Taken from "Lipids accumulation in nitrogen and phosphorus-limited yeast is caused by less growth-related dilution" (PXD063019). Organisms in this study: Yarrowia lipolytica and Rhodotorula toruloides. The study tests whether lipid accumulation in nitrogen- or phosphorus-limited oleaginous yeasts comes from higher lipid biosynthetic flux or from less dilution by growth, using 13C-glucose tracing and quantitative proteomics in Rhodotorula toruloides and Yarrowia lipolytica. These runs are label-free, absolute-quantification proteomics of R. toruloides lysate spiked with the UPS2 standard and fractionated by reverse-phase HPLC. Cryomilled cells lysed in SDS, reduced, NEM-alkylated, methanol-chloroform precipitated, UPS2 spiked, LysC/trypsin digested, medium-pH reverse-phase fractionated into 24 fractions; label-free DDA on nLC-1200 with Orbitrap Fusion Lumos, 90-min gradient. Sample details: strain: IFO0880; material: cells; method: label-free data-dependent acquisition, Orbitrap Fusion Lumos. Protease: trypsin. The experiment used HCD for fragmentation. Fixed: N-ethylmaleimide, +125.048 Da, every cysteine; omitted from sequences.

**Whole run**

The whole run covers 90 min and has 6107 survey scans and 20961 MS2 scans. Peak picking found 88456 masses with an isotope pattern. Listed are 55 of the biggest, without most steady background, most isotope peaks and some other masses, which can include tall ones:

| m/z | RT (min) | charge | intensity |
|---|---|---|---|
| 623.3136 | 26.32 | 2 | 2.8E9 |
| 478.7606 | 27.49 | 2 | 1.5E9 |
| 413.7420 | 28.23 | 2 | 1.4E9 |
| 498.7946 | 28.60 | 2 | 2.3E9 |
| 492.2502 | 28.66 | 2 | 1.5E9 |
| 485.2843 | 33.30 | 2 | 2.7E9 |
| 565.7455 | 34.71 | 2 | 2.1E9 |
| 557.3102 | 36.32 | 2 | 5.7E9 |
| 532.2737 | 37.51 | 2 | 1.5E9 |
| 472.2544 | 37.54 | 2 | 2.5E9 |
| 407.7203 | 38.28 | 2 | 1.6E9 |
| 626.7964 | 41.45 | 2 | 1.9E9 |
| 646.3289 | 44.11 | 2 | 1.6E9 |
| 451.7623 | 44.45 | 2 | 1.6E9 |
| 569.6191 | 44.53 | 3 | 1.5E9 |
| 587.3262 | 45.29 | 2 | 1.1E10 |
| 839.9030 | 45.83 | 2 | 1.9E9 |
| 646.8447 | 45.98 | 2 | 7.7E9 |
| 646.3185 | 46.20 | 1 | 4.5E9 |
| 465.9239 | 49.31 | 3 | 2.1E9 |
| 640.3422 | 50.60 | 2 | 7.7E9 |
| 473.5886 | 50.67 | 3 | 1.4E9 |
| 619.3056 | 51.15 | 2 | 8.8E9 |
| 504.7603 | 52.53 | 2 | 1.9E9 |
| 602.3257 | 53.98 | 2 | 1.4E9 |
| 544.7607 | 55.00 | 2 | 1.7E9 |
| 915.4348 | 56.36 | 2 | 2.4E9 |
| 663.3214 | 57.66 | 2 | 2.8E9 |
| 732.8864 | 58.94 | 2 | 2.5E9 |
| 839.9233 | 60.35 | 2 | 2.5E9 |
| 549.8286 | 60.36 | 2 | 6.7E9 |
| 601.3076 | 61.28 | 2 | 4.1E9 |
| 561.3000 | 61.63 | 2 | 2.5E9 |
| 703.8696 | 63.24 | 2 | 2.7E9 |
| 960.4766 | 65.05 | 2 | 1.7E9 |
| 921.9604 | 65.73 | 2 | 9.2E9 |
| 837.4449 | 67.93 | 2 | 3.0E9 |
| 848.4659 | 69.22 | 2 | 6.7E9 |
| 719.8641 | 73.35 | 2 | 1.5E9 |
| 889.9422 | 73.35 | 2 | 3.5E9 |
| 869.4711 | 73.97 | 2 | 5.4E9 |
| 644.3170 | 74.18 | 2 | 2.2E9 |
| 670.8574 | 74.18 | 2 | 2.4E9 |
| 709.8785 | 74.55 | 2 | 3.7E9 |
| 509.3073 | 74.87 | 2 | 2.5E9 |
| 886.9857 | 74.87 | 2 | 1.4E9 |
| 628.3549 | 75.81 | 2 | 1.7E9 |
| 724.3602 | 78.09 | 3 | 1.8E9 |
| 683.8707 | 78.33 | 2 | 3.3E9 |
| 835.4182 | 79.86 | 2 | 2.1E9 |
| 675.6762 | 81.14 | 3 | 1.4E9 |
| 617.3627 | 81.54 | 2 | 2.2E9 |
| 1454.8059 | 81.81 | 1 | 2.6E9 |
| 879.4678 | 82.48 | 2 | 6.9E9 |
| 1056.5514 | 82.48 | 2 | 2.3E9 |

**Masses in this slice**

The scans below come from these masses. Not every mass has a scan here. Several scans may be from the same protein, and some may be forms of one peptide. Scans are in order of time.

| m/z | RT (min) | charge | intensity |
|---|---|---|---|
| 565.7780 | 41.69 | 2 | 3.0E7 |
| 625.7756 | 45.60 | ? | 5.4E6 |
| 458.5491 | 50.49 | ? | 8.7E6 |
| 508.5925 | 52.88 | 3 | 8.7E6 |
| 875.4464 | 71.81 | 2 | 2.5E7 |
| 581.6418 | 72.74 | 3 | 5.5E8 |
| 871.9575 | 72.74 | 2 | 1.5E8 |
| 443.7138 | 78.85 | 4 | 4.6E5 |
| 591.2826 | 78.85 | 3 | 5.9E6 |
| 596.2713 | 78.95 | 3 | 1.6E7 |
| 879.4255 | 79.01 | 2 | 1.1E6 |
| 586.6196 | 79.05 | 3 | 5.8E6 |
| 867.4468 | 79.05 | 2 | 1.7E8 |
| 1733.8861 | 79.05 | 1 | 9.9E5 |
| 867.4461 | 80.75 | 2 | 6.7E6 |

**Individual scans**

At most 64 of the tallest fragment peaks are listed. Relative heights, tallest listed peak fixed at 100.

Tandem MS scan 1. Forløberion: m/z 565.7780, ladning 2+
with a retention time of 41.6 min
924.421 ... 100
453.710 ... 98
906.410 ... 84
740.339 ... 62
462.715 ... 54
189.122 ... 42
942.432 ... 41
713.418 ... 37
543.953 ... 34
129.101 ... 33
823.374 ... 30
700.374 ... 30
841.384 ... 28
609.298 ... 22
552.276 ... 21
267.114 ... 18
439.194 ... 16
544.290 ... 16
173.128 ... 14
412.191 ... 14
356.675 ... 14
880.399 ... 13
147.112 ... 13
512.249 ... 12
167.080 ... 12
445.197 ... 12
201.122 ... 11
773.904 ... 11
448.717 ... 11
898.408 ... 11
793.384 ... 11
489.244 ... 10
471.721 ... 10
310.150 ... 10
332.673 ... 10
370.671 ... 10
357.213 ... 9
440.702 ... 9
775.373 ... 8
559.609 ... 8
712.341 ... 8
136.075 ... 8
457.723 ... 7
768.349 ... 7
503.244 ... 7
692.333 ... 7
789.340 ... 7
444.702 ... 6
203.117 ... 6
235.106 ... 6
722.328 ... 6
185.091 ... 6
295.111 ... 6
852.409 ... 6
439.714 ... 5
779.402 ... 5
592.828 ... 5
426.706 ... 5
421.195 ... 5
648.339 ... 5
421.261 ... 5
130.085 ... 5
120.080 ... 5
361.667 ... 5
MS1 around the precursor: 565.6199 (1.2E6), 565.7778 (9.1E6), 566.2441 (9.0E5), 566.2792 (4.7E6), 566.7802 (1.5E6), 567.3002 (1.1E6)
Interpreted peaks:
189.122  y2 +VA
310.150  b3 +TAH
439.194  b4 +E
552.276  b5 +L
609.298  b6 +G
740.339  b7 +M
370.671  b7++
841.384  b8 +T
421.195  b8++
942.432  b9 +T
471.721  b9++
722.328  b7-H2O
361.667  b7-H2O++
823.374  b8-H2O
412.191  b8-H2O++
924.421  b9-H2O
462.715  b9-H2O++
512.249  b10-H2O++
712.341  a7
173.128  int TV-CO
201.122  int TV
Matches:
- TAHELGMTTVA, probability 0.99

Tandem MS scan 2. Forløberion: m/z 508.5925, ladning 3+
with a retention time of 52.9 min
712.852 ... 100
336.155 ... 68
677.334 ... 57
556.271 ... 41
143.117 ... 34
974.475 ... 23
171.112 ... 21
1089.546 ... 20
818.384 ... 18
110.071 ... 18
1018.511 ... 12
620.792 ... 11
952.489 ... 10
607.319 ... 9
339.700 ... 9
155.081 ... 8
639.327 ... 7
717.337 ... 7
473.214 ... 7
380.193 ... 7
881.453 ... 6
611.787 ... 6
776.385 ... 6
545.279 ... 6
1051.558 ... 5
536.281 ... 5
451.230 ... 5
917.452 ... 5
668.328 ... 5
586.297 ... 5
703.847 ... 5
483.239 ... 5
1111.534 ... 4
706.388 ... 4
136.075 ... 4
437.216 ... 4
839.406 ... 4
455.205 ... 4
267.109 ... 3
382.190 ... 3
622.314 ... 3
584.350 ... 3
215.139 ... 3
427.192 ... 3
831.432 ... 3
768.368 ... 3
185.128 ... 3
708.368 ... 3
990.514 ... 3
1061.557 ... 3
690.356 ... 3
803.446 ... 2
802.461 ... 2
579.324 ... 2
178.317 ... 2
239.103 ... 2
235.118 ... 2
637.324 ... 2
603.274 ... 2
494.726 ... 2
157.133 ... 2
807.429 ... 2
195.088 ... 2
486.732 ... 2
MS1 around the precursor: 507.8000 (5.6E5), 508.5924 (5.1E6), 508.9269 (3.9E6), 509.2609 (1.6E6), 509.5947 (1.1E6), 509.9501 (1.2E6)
Interpreted peaks:
239.103  y2 +GY
336.155  y3 +P
473.214  y4 +H
586.297  y5 +I
717.337  y6 +M
818.384  y7 +T
917.452  y8 +V
974.475  y9 +G
1111.534  y10 +H
556.271  y10++
620.792  y11++ +E
677.334  y12++ +L
712.852  y13++ +A
171.112  b2 +VA
607.319  b6
706.388  b7 +V
807.429  b8 +T
1051.558  b10 +MI
455.205  y4-H2O
611.787  y11-H2O++
668.328  y12-H2O++
703.847  y13-H2O++
143.117  a2
579.324  a6
155.081  int PG
157.133  int AL-CO
185.128  int AL
195.088  int HG
235.118  int HP
267.109  int EH
380.193  int LEH
382.190  int MIH
437.216  int LEHG
451.230  int ALEH
483.239  int TMIH
110.071  H immonium
136.075  Y immonium
Matches:
- VALEHGVTMIHPGY, probability 0.99

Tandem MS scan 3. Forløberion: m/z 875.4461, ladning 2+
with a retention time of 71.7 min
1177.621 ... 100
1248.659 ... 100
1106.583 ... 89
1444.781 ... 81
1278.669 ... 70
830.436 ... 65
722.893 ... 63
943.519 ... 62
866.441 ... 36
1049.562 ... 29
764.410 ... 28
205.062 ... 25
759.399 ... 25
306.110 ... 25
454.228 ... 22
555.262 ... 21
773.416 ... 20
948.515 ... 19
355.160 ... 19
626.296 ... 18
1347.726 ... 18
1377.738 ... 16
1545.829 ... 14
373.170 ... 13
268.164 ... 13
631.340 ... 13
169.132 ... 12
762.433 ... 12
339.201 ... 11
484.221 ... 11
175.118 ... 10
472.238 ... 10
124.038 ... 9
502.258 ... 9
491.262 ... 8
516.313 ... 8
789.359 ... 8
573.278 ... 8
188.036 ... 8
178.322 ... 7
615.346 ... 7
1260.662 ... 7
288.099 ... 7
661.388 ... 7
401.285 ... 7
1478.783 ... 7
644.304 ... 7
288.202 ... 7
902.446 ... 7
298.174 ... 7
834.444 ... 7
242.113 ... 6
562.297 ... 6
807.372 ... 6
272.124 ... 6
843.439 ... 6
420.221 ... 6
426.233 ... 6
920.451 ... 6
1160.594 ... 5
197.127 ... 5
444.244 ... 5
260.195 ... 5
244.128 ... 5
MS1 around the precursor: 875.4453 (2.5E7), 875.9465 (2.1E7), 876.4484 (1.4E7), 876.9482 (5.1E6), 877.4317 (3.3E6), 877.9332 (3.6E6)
Interpreted peaks:
175.118  y1 +R
288.202  y2 +I
401.285  y3 +I
516.313  y4 +D
631.340  y5 +D
759.399  y6 +Q
830.436  y7 +A
943.519  y8 +L
1106.583  y9 +Y
1177.621  y10 +A
1248.659  y11 +A
1347.726  y12 +V
1444.781  y13 +P
722.893  y13++
1545.829  y14 +T
773.416  y14++
205.062  b2 +GM(ox)
306.110  b3 +T
644.304  b7
807.372  b8 +Y
920.451  b9 +L
1160.594  y10-NH3
764.410  y14-H2O++
242.113  b3-CH4SO
288.099  b3-H2O
484.221  b5-H2O
555.262  b6-H2O
626.296  b7-H2O
789.359  b8-H2O
902.446  b9-H2O
843.439  p-CH4SO++
866.441  p-H2O++
169.132  int PV-CO
197.127  int PV
268.164  int PVA
298.174  int TPV
339.201  int PVAA
615.346  int PVAAYL
Matches:
- GM(ox)TPVAAYLAQDDIIR, probability 0.99

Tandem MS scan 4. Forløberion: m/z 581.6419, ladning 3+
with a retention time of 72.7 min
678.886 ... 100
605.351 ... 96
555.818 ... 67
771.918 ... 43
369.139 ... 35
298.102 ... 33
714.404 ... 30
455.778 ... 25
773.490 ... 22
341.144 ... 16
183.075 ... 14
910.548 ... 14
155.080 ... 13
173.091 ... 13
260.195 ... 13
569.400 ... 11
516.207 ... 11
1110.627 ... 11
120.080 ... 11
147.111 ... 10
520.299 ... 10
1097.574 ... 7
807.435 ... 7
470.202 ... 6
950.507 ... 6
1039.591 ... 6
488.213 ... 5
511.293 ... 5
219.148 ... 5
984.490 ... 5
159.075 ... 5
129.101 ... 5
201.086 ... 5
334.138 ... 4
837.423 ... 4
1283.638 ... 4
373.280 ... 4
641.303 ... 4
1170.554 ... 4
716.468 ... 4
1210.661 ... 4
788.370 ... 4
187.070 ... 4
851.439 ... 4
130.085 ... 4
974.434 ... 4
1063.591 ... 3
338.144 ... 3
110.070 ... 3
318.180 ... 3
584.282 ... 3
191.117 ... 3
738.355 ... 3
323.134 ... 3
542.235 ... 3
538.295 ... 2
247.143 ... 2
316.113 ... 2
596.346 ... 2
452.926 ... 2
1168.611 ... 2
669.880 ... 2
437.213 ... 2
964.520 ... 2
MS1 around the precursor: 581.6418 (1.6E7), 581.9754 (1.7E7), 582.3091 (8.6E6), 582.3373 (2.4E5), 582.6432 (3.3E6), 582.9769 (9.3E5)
Interpreted peaks:
147.111  y1 +K
260.195  y2 +I
373.280  y3 +I
569.400  y5 +PV
716.468  y6 +F
773.490  y7 +G
910.548  y8 +H
455.778  y8++
1039.591  y9 +E
520.299  y9++
1110.627  y10 +A
555.818  y10++
605.351  y11++ +V
678.886  y12++ +F
714.404  y13++ +A
771.918  y14++ +D
807.435  y15++ +A
201.086  b2 +EA
316.113  b3 +D
129.101  y1-H2O
130.085  y1-NH3
511.293  y9-H2O++
596.346  y11-H2O++
669.880  y12-H2O++
183.075  b2-H2O
298.102  b3-H2O
369.139  b4-H2O
516.207  b5-H2O
173.091  a2
159.075  int AD-CO
187.070  int AD
219.148  int FV-CO
247.143  int FV
318.180  int AFV
334.138  int DAF
338.144  int AEH
437.213  int VAEH
110.070  H immonium
120.080  F immonium
Matches:
- EADAFVAEHGFPVIIK, probability 0.99

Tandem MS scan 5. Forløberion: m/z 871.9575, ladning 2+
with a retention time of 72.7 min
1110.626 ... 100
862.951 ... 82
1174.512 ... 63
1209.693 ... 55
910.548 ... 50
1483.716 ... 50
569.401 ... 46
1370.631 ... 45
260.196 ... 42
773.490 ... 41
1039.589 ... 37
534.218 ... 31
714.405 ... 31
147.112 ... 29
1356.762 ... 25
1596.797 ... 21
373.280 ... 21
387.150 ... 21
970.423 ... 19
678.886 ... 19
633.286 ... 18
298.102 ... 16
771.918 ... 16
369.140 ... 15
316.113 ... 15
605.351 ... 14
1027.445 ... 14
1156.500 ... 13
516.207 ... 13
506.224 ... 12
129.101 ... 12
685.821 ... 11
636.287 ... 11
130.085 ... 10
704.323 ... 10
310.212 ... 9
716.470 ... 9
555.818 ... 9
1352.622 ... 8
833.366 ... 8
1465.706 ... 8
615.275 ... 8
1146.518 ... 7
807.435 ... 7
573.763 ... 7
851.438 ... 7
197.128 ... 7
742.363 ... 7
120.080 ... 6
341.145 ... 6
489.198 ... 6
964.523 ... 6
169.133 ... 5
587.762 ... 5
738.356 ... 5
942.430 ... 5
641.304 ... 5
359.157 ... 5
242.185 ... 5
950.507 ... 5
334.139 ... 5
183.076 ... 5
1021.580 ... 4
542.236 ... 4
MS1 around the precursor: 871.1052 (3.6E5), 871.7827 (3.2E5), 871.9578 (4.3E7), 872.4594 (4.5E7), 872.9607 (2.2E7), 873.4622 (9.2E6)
Same neutral mass as scan 4, at another charge and at about the same time. Recurring here: that scan's y9, y10, y10++, y11++, y12++, y13++, y14++ and y15++.
Interpreted peaks:
147.112  y1 +K
260.196  y2 +I
373.280  y3 +I
569.401  y5 +PV
716.470  y6 +F
773.490  y7 +G
910.548  y8 +H
1039.589  y9 +E
1110.626  y10 +A
555.818  y10++
1209.693  y11 +V
605.351  y11++
1356.762  y12 +F
678.886  y12++
714.405  y13++ +A
771.918  y14++ +D
807.435  y15++ +A
316.113  b3 +EAD
387.150  b4 +A
534.218  b5 +F
633.286  b6 +V
704.323  b7 +A
833.366  b8 +E
970.423  b9 +H
1027.445  b10 +G
1174.512  b11 +F
587.762  b11++
636.287  b12++ +P
1370.631  b13 +V
685.821  b13++
1483.716  b14 +I
742.363  b14++
1596.797  b15 +I
129.101  y1-H2O
130.085  y1-NH3
242.185  y2-H2O
1021.580  y9-H2O
183.076  b2-H2O
298.102  b3-H2O
369.140  b4-H2O
516.207  b5-H2O
615.275  b6-H2O
1156.500  b11-H2O
1352.622  b13-H2O
1465.706  b14-H2O
359.157  a4
506.224  a5
942.430  a9
1146.518  a11
862.951  p-H2O++
169.133  int PV-CO
197.128  int PV
310.212  int PVI
334.139  int DAF
120.080  F immonium
Matches:
- EADAFVAEHGFPVIIK, probability 0.99

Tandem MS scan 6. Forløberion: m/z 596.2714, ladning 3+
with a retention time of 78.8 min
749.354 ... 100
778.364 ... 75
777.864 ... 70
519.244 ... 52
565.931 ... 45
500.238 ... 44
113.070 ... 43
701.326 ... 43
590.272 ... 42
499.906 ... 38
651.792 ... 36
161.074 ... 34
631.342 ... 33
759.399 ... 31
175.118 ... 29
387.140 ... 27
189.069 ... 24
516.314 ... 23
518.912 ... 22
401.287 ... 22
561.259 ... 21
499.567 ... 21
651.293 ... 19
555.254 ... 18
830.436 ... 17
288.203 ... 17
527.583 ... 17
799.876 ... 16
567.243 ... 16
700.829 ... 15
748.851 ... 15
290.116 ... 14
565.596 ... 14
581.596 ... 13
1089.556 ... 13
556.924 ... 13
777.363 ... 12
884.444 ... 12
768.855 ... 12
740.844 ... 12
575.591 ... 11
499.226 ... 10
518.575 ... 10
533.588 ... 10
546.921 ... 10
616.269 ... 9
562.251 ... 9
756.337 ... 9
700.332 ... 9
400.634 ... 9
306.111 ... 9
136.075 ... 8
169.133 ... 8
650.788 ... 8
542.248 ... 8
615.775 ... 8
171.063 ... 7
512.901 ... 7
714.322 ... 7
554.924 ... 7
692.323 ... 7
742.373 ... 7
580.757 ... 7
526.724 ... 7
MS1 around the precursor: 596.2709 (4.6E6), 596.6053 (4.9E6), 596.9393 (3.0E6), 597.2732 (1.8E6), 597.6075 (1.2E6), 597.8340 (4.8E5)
Interpreted peaks: no assignments
Matches: no peptide assigned

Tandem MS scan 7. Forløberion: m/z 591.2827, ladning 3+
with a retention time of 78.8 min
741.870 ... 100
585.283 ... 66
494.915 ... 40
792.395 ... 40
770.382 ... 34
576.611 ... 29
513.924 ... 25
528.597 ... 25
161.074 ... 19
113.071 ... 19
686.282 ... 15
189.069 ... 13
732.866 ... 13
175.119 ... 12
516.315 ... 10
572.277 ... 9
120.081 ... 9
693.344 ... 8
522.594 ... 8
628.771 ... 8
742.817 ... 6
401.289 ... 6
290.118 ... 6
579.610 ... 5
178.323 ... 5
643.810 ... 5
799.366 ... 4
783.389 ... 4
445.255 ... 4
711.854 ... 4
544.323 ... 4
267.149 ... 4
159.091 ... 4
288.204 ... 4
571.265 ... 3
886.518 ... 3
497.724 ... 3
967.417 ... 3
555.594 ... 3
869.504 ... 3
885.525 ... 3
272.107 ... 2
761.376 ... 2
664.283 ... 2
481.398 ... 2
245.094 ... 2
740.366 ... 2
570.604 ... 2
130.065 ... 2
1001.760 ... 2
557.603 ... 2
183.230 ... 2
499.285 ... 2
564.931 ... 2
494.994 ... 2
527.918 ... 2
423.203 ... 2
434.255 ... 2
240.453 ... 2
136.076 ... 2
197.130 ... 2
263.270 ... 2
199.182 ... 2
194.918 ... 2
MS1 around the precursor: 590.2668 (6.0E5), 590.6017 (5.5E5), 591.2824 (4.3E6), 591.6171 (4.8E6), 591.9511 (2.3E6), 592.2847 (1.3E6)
Relative to scan 3, this peptide measures about 21.95 Da heavier. The peaks in common include scan 3's y1, y2, y3 and y4.
Interpreted peaks:
175.119  y1 +R
288.204  y2 +I
401.289  y3 +I
516.315  y4 +D
643.810  y11++
693.344  y12++ +V
741.870  y13++ +P
494.915  y13+++
792.395  y14++ +T
528.597  y14+++
572.277  y15+++ +M
189.069  b2 +GM
290.118  b3 +T
499.285  y4-NH3
732.866  y13-H2O++
783.389  y14-H2O++
272.107  b3-H2O
161.074  a2
585.283  p-H2O+++
197.130  int PV
136.076  Y immonium
Matches:
- GMTPVAAYLAQDDIIR plus a calcium ion in place of two protons (+37.947 Da), site not determined, probability 0.90

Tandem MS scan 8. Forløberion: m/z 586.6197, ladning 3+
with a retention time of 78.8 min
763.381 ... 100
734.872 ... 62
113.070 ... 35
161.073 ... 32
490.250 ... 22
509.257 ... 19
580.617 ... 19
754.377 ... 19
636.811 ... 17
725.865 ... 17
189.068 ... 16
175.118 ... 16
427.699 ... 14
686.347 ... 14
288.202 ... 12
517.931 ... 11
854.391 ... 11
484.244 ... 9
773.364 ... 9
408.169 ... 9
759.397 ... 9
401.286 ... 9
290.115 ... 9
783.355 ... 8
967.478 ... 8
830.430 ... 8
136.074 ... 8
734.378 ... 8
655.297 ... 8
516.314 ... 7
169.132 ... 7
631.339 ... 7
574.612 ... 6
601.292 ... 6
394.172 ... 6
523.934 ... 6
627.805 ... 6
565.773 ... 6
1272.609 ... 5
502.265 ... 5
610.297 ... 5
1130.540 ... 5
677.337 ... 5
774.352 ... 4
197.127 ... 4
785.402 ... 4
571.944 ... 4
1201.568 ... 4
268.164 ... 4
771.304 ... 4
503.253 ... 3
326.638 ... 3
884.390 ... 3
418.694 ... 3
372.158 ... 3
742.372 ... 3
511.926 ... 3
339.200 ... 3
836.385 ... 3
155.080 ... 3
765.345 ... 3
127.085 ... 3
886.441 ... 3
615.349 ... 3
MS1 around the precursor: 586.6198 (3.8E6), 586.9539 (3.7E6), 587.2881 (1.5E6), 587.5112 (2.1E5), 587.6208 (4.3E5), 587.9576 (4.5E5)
Compared with scan 3, this peptide measures about 7.96 Da heavier. Recurring here: scan 3's y1, y2, y3 and y4.
Interpreted peaks:
175.118  y1 +R
288.202  y2 +I
401.286  y3 +I
516.314  y4 +D
655.297  y5 +D(al)
783.355  y6 +Q
854.391  y7 +A
427.699  y7++
967.478  y8 +L
484.244  y8++
1130.540  y9 +Y
565.773  y9++
1201.568  y10 +A
601.292  y10++
1272.609  y11 +A
636.811  y11++
686.347  y12++ +V
734.872  y13++ +P
490.250  y13+++
785.402  y14++ +T
523.934  y14+++
189.068  b2 +GM
290.115  b3 +T
765.345  y6-H2O
836.385  y7-H2O
418.694  y7-H2O++
627.805  y11-H2O++
677.337  y12-H2O++
725.865  y13-H2O++
610.297  b7-H2O
773.364  b8-H2O
886.441  b9-H2O
161.073  a2
580.617  p-H2O+++
169.132  int PV-CO
197.127  int PV
268.164  int PVA
339.200  int PVAA
502.265  int PVAAY
615.349  int PVAAYL
136.074  Y immonium
Matches:
- GMTPVAAYLAQDDIIR and an aluminium ion in place of three protons (+23.958 Da), position not fixed by the fragments, probability 0.90

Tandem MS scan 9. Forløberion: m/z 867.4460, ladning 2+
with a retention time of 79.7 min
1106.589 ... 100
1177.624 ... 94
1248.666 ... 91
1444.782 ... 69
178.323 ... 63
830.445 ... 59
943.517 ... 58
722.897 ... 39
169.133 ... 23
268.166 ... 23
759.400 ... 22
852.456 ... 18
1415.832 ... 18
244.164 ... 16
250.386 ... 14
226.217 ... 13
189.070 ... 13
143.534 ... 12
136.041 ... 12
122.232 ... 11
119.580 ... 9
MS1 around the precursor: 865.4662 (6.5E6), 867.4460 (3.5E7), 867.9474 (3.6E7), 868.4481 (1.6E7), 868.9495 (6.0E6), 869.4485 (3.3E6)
Compared with scan 3, the neutral mass is about 16.00 Da lighter. The peaks in common include scan 3's y6, y7, y8, y9, y10, y11, y13 and y13++.
Interpreted peaks:
759.400  y6
830.445  y7 +A
943.517  y8 +L
1106.589  y9 +Y
1177.624  y10 +A
1248.666  y11 +A
1444.782  y13 +PV
722.897  y13++
189.070  b2 +GM
268.166  int PVA
Matches:
- GMTPVAAYLAQDDIIR, probability 0.99

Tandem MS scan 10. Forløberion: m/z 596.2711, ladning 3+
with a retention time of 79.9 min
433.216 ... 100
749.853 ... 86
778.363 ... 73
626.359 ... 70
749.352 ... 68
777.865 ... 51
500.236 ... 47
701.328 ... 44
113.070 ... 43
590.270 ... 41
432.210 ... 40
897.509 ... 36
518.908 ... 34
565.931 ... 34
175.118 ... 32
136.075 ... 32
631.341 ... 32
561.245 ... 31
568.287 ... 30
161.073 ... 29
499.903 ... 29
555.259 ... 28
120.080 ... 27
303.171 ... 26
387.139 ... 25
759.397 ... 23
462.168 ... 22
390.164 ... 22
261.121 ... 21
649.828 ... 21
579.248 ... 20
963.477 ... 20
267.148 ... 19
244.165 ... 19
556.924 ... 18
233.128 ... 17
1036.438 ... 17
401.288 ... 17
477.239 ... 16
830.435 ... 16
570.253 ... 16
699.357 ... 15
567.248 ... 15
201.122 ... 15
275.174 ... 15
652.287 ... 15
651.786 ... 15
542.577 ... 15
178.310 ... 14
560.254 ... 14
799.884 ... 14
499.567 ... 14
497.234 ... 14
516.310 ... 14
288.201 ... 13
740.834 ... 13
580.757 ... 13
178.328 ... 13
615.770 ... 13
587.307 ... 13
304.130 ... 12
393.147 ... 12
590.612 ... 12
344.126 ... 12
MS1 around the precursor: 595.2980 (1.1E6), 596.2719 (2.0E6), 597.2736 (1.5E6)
Interpreted peaks: no assignments
Matches: unidentified

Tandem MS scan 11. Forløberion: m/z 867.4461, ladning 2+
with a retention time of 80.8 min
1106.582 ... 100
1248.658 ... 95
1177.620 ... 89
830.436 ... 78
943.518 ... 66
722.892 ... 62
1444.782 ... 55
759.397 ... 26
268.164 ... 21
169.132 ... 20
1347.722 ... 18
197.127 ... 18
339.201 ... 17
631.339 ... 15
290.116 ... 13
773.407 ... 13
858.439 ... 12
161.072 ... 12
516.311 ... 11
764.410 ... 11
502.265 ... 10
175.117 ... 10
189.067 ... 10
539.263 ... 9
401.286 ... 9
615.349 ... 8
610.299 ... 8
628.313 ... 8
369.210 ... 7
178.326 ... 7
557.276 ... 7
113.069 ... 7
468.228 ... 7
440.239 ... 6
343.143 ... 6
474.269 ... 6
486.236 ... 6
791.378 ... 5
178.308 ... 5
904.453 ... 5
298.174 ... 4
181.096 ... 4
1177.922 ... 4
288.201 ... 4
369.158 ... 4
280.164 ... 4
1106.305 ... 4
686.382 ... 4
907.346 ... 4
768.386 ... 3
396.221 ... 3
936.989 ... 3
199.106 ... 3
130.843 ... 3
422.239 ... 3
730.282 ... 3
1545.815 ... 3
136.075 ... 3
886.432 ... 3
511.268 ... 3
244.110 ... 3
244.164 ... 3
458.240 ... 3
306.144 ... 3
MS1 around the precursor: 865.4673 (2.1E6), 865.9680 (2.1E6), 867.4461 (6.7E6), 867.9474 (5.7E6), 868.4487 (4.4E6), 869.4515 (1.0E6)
Same precursor as scan 9. Recurring here: scan 9's y6, y7, y8, y9, y10, y11, y13 and y13++.
Interpreted peaks:
175.117  y1 +R
288.201  y2 +I
401.286  y3 +I
516.311  y4 +D
631.339  y5 +D
759.397  y6 +Q
830.436  y7 +A
943.518  y8 +L
1106.582  y9 +Y
1177.620  y10 +A
1248.658  y11 +A
1347.722  y12 +V
1444.782  y13 +P
722.892  y13++
1545.815  y14 +T
773.407  y14++
189.067  b2 +GM
290.116  b3 +T
486.236  b5 +PV
557.276  b6 +A
628.313  b7 +A
791.378  b8 +Y
904.453  b9 +L
764.410  y14-H2O++
369.158  b4-H2O
468.228  b5-H2O
539.263  b6-H2O
610.299  b7-H2O
886.432  b9-H2O
161.072  a2
458.240  a5
858.439  p-H2O++
169.132  int PV-CO
181.096  int TP-H2O
197.127  int PV
199.106  int TP
268.164  int PVA
280.164  int TPV-H2O
298.174  int TPV
306.144  int AAY
339.201  int PVAA
369.210  int TPVA
502.265  int PVAAY
615.349  int PVAAYL
136.075  Y immonium
Matches:
- GMTPVAAYLAQDDIIR, probability 0.99

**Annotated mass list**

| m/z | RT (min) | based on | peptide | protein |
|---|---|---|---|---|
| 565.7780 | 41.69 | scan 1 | TAHELGMTTVA | Pyruvate carboxylase (A0A0K3CJJ9) |
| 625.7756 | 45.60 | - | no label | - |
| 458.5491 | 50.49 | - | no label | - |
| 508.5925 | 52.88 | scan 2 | VALEHGVTMIHPGY | Pyruvate carboxylase (A0A0K3CJJ9) |
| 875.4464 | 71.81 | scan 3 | GM(ox)TPVAAYLAQDDIIR | Pyruvate carboxylase (A0A0K3CJJ9) |
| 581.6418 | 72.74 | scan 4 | EADAFVAEHGFPVIIK | Pyruvate carboxylase (A0A0K3CJJ9) |
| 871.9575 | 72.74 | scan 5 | EADAFVAEHGFPVIIK | Pyruvate carboxylase (A0A0K3CJJ9) |
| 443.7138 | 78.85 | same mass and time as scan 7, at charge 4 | GMTPVAAYLAQDDIIR plus a calcium ion in place of two protons (+37.947 Da), site not determined | Pyruvate carboxylase (A0A0K3CJJ9) |
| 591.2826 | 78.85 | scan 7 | GMTPVAAYLAQDDIIR with a calcium ion in place of two protons (+37.947 Da); the site is not settled | Pyruvate carboxylase (A0A0K3CJJ9) |
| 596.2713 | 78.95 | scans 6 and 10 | no label | - |
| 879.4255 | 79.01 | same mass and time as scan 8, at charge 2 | GMTPVAAYLAQDDIIR, carrying an aluminium ion in place of three protons (+23.958 Da) at an undetermined site | Pyruvate carboxylase (A0A0K3CJJ9) |
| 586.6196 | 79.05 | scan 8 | GMTPVAAYLAQDDIIR + an aluminium ion in place of three protons (+23.958 Da) (site open) | Pyruvate carboxylase (A0A0K3CJJ9) |
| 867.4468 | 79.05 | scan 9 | GMTPVAAYLAQDDIIR | Pyruvate carboxylase (A0A0K3CJJ9) |
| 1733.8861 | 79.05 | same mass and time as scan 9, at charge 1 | GMTPVAAYLAQDDIIR | Pyruvate carboxylase (A0A0K3CJJ9) |
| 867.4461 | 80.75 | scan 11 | GMTPVAAYLAQDDIIR | Pyruvate carboxylase (A0A0K3CJJ9) |

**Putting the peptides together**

- Scans 1, 2, 3, 4, 5, 7, 8, 9 and 11: 4 peptides of Pyruvate carboxylase (FGENESH: predicted gene_9.320, A0A0K3CJJ9). These scans cover residues 56-66, 90-119 and 180-195 of its 1190 residues.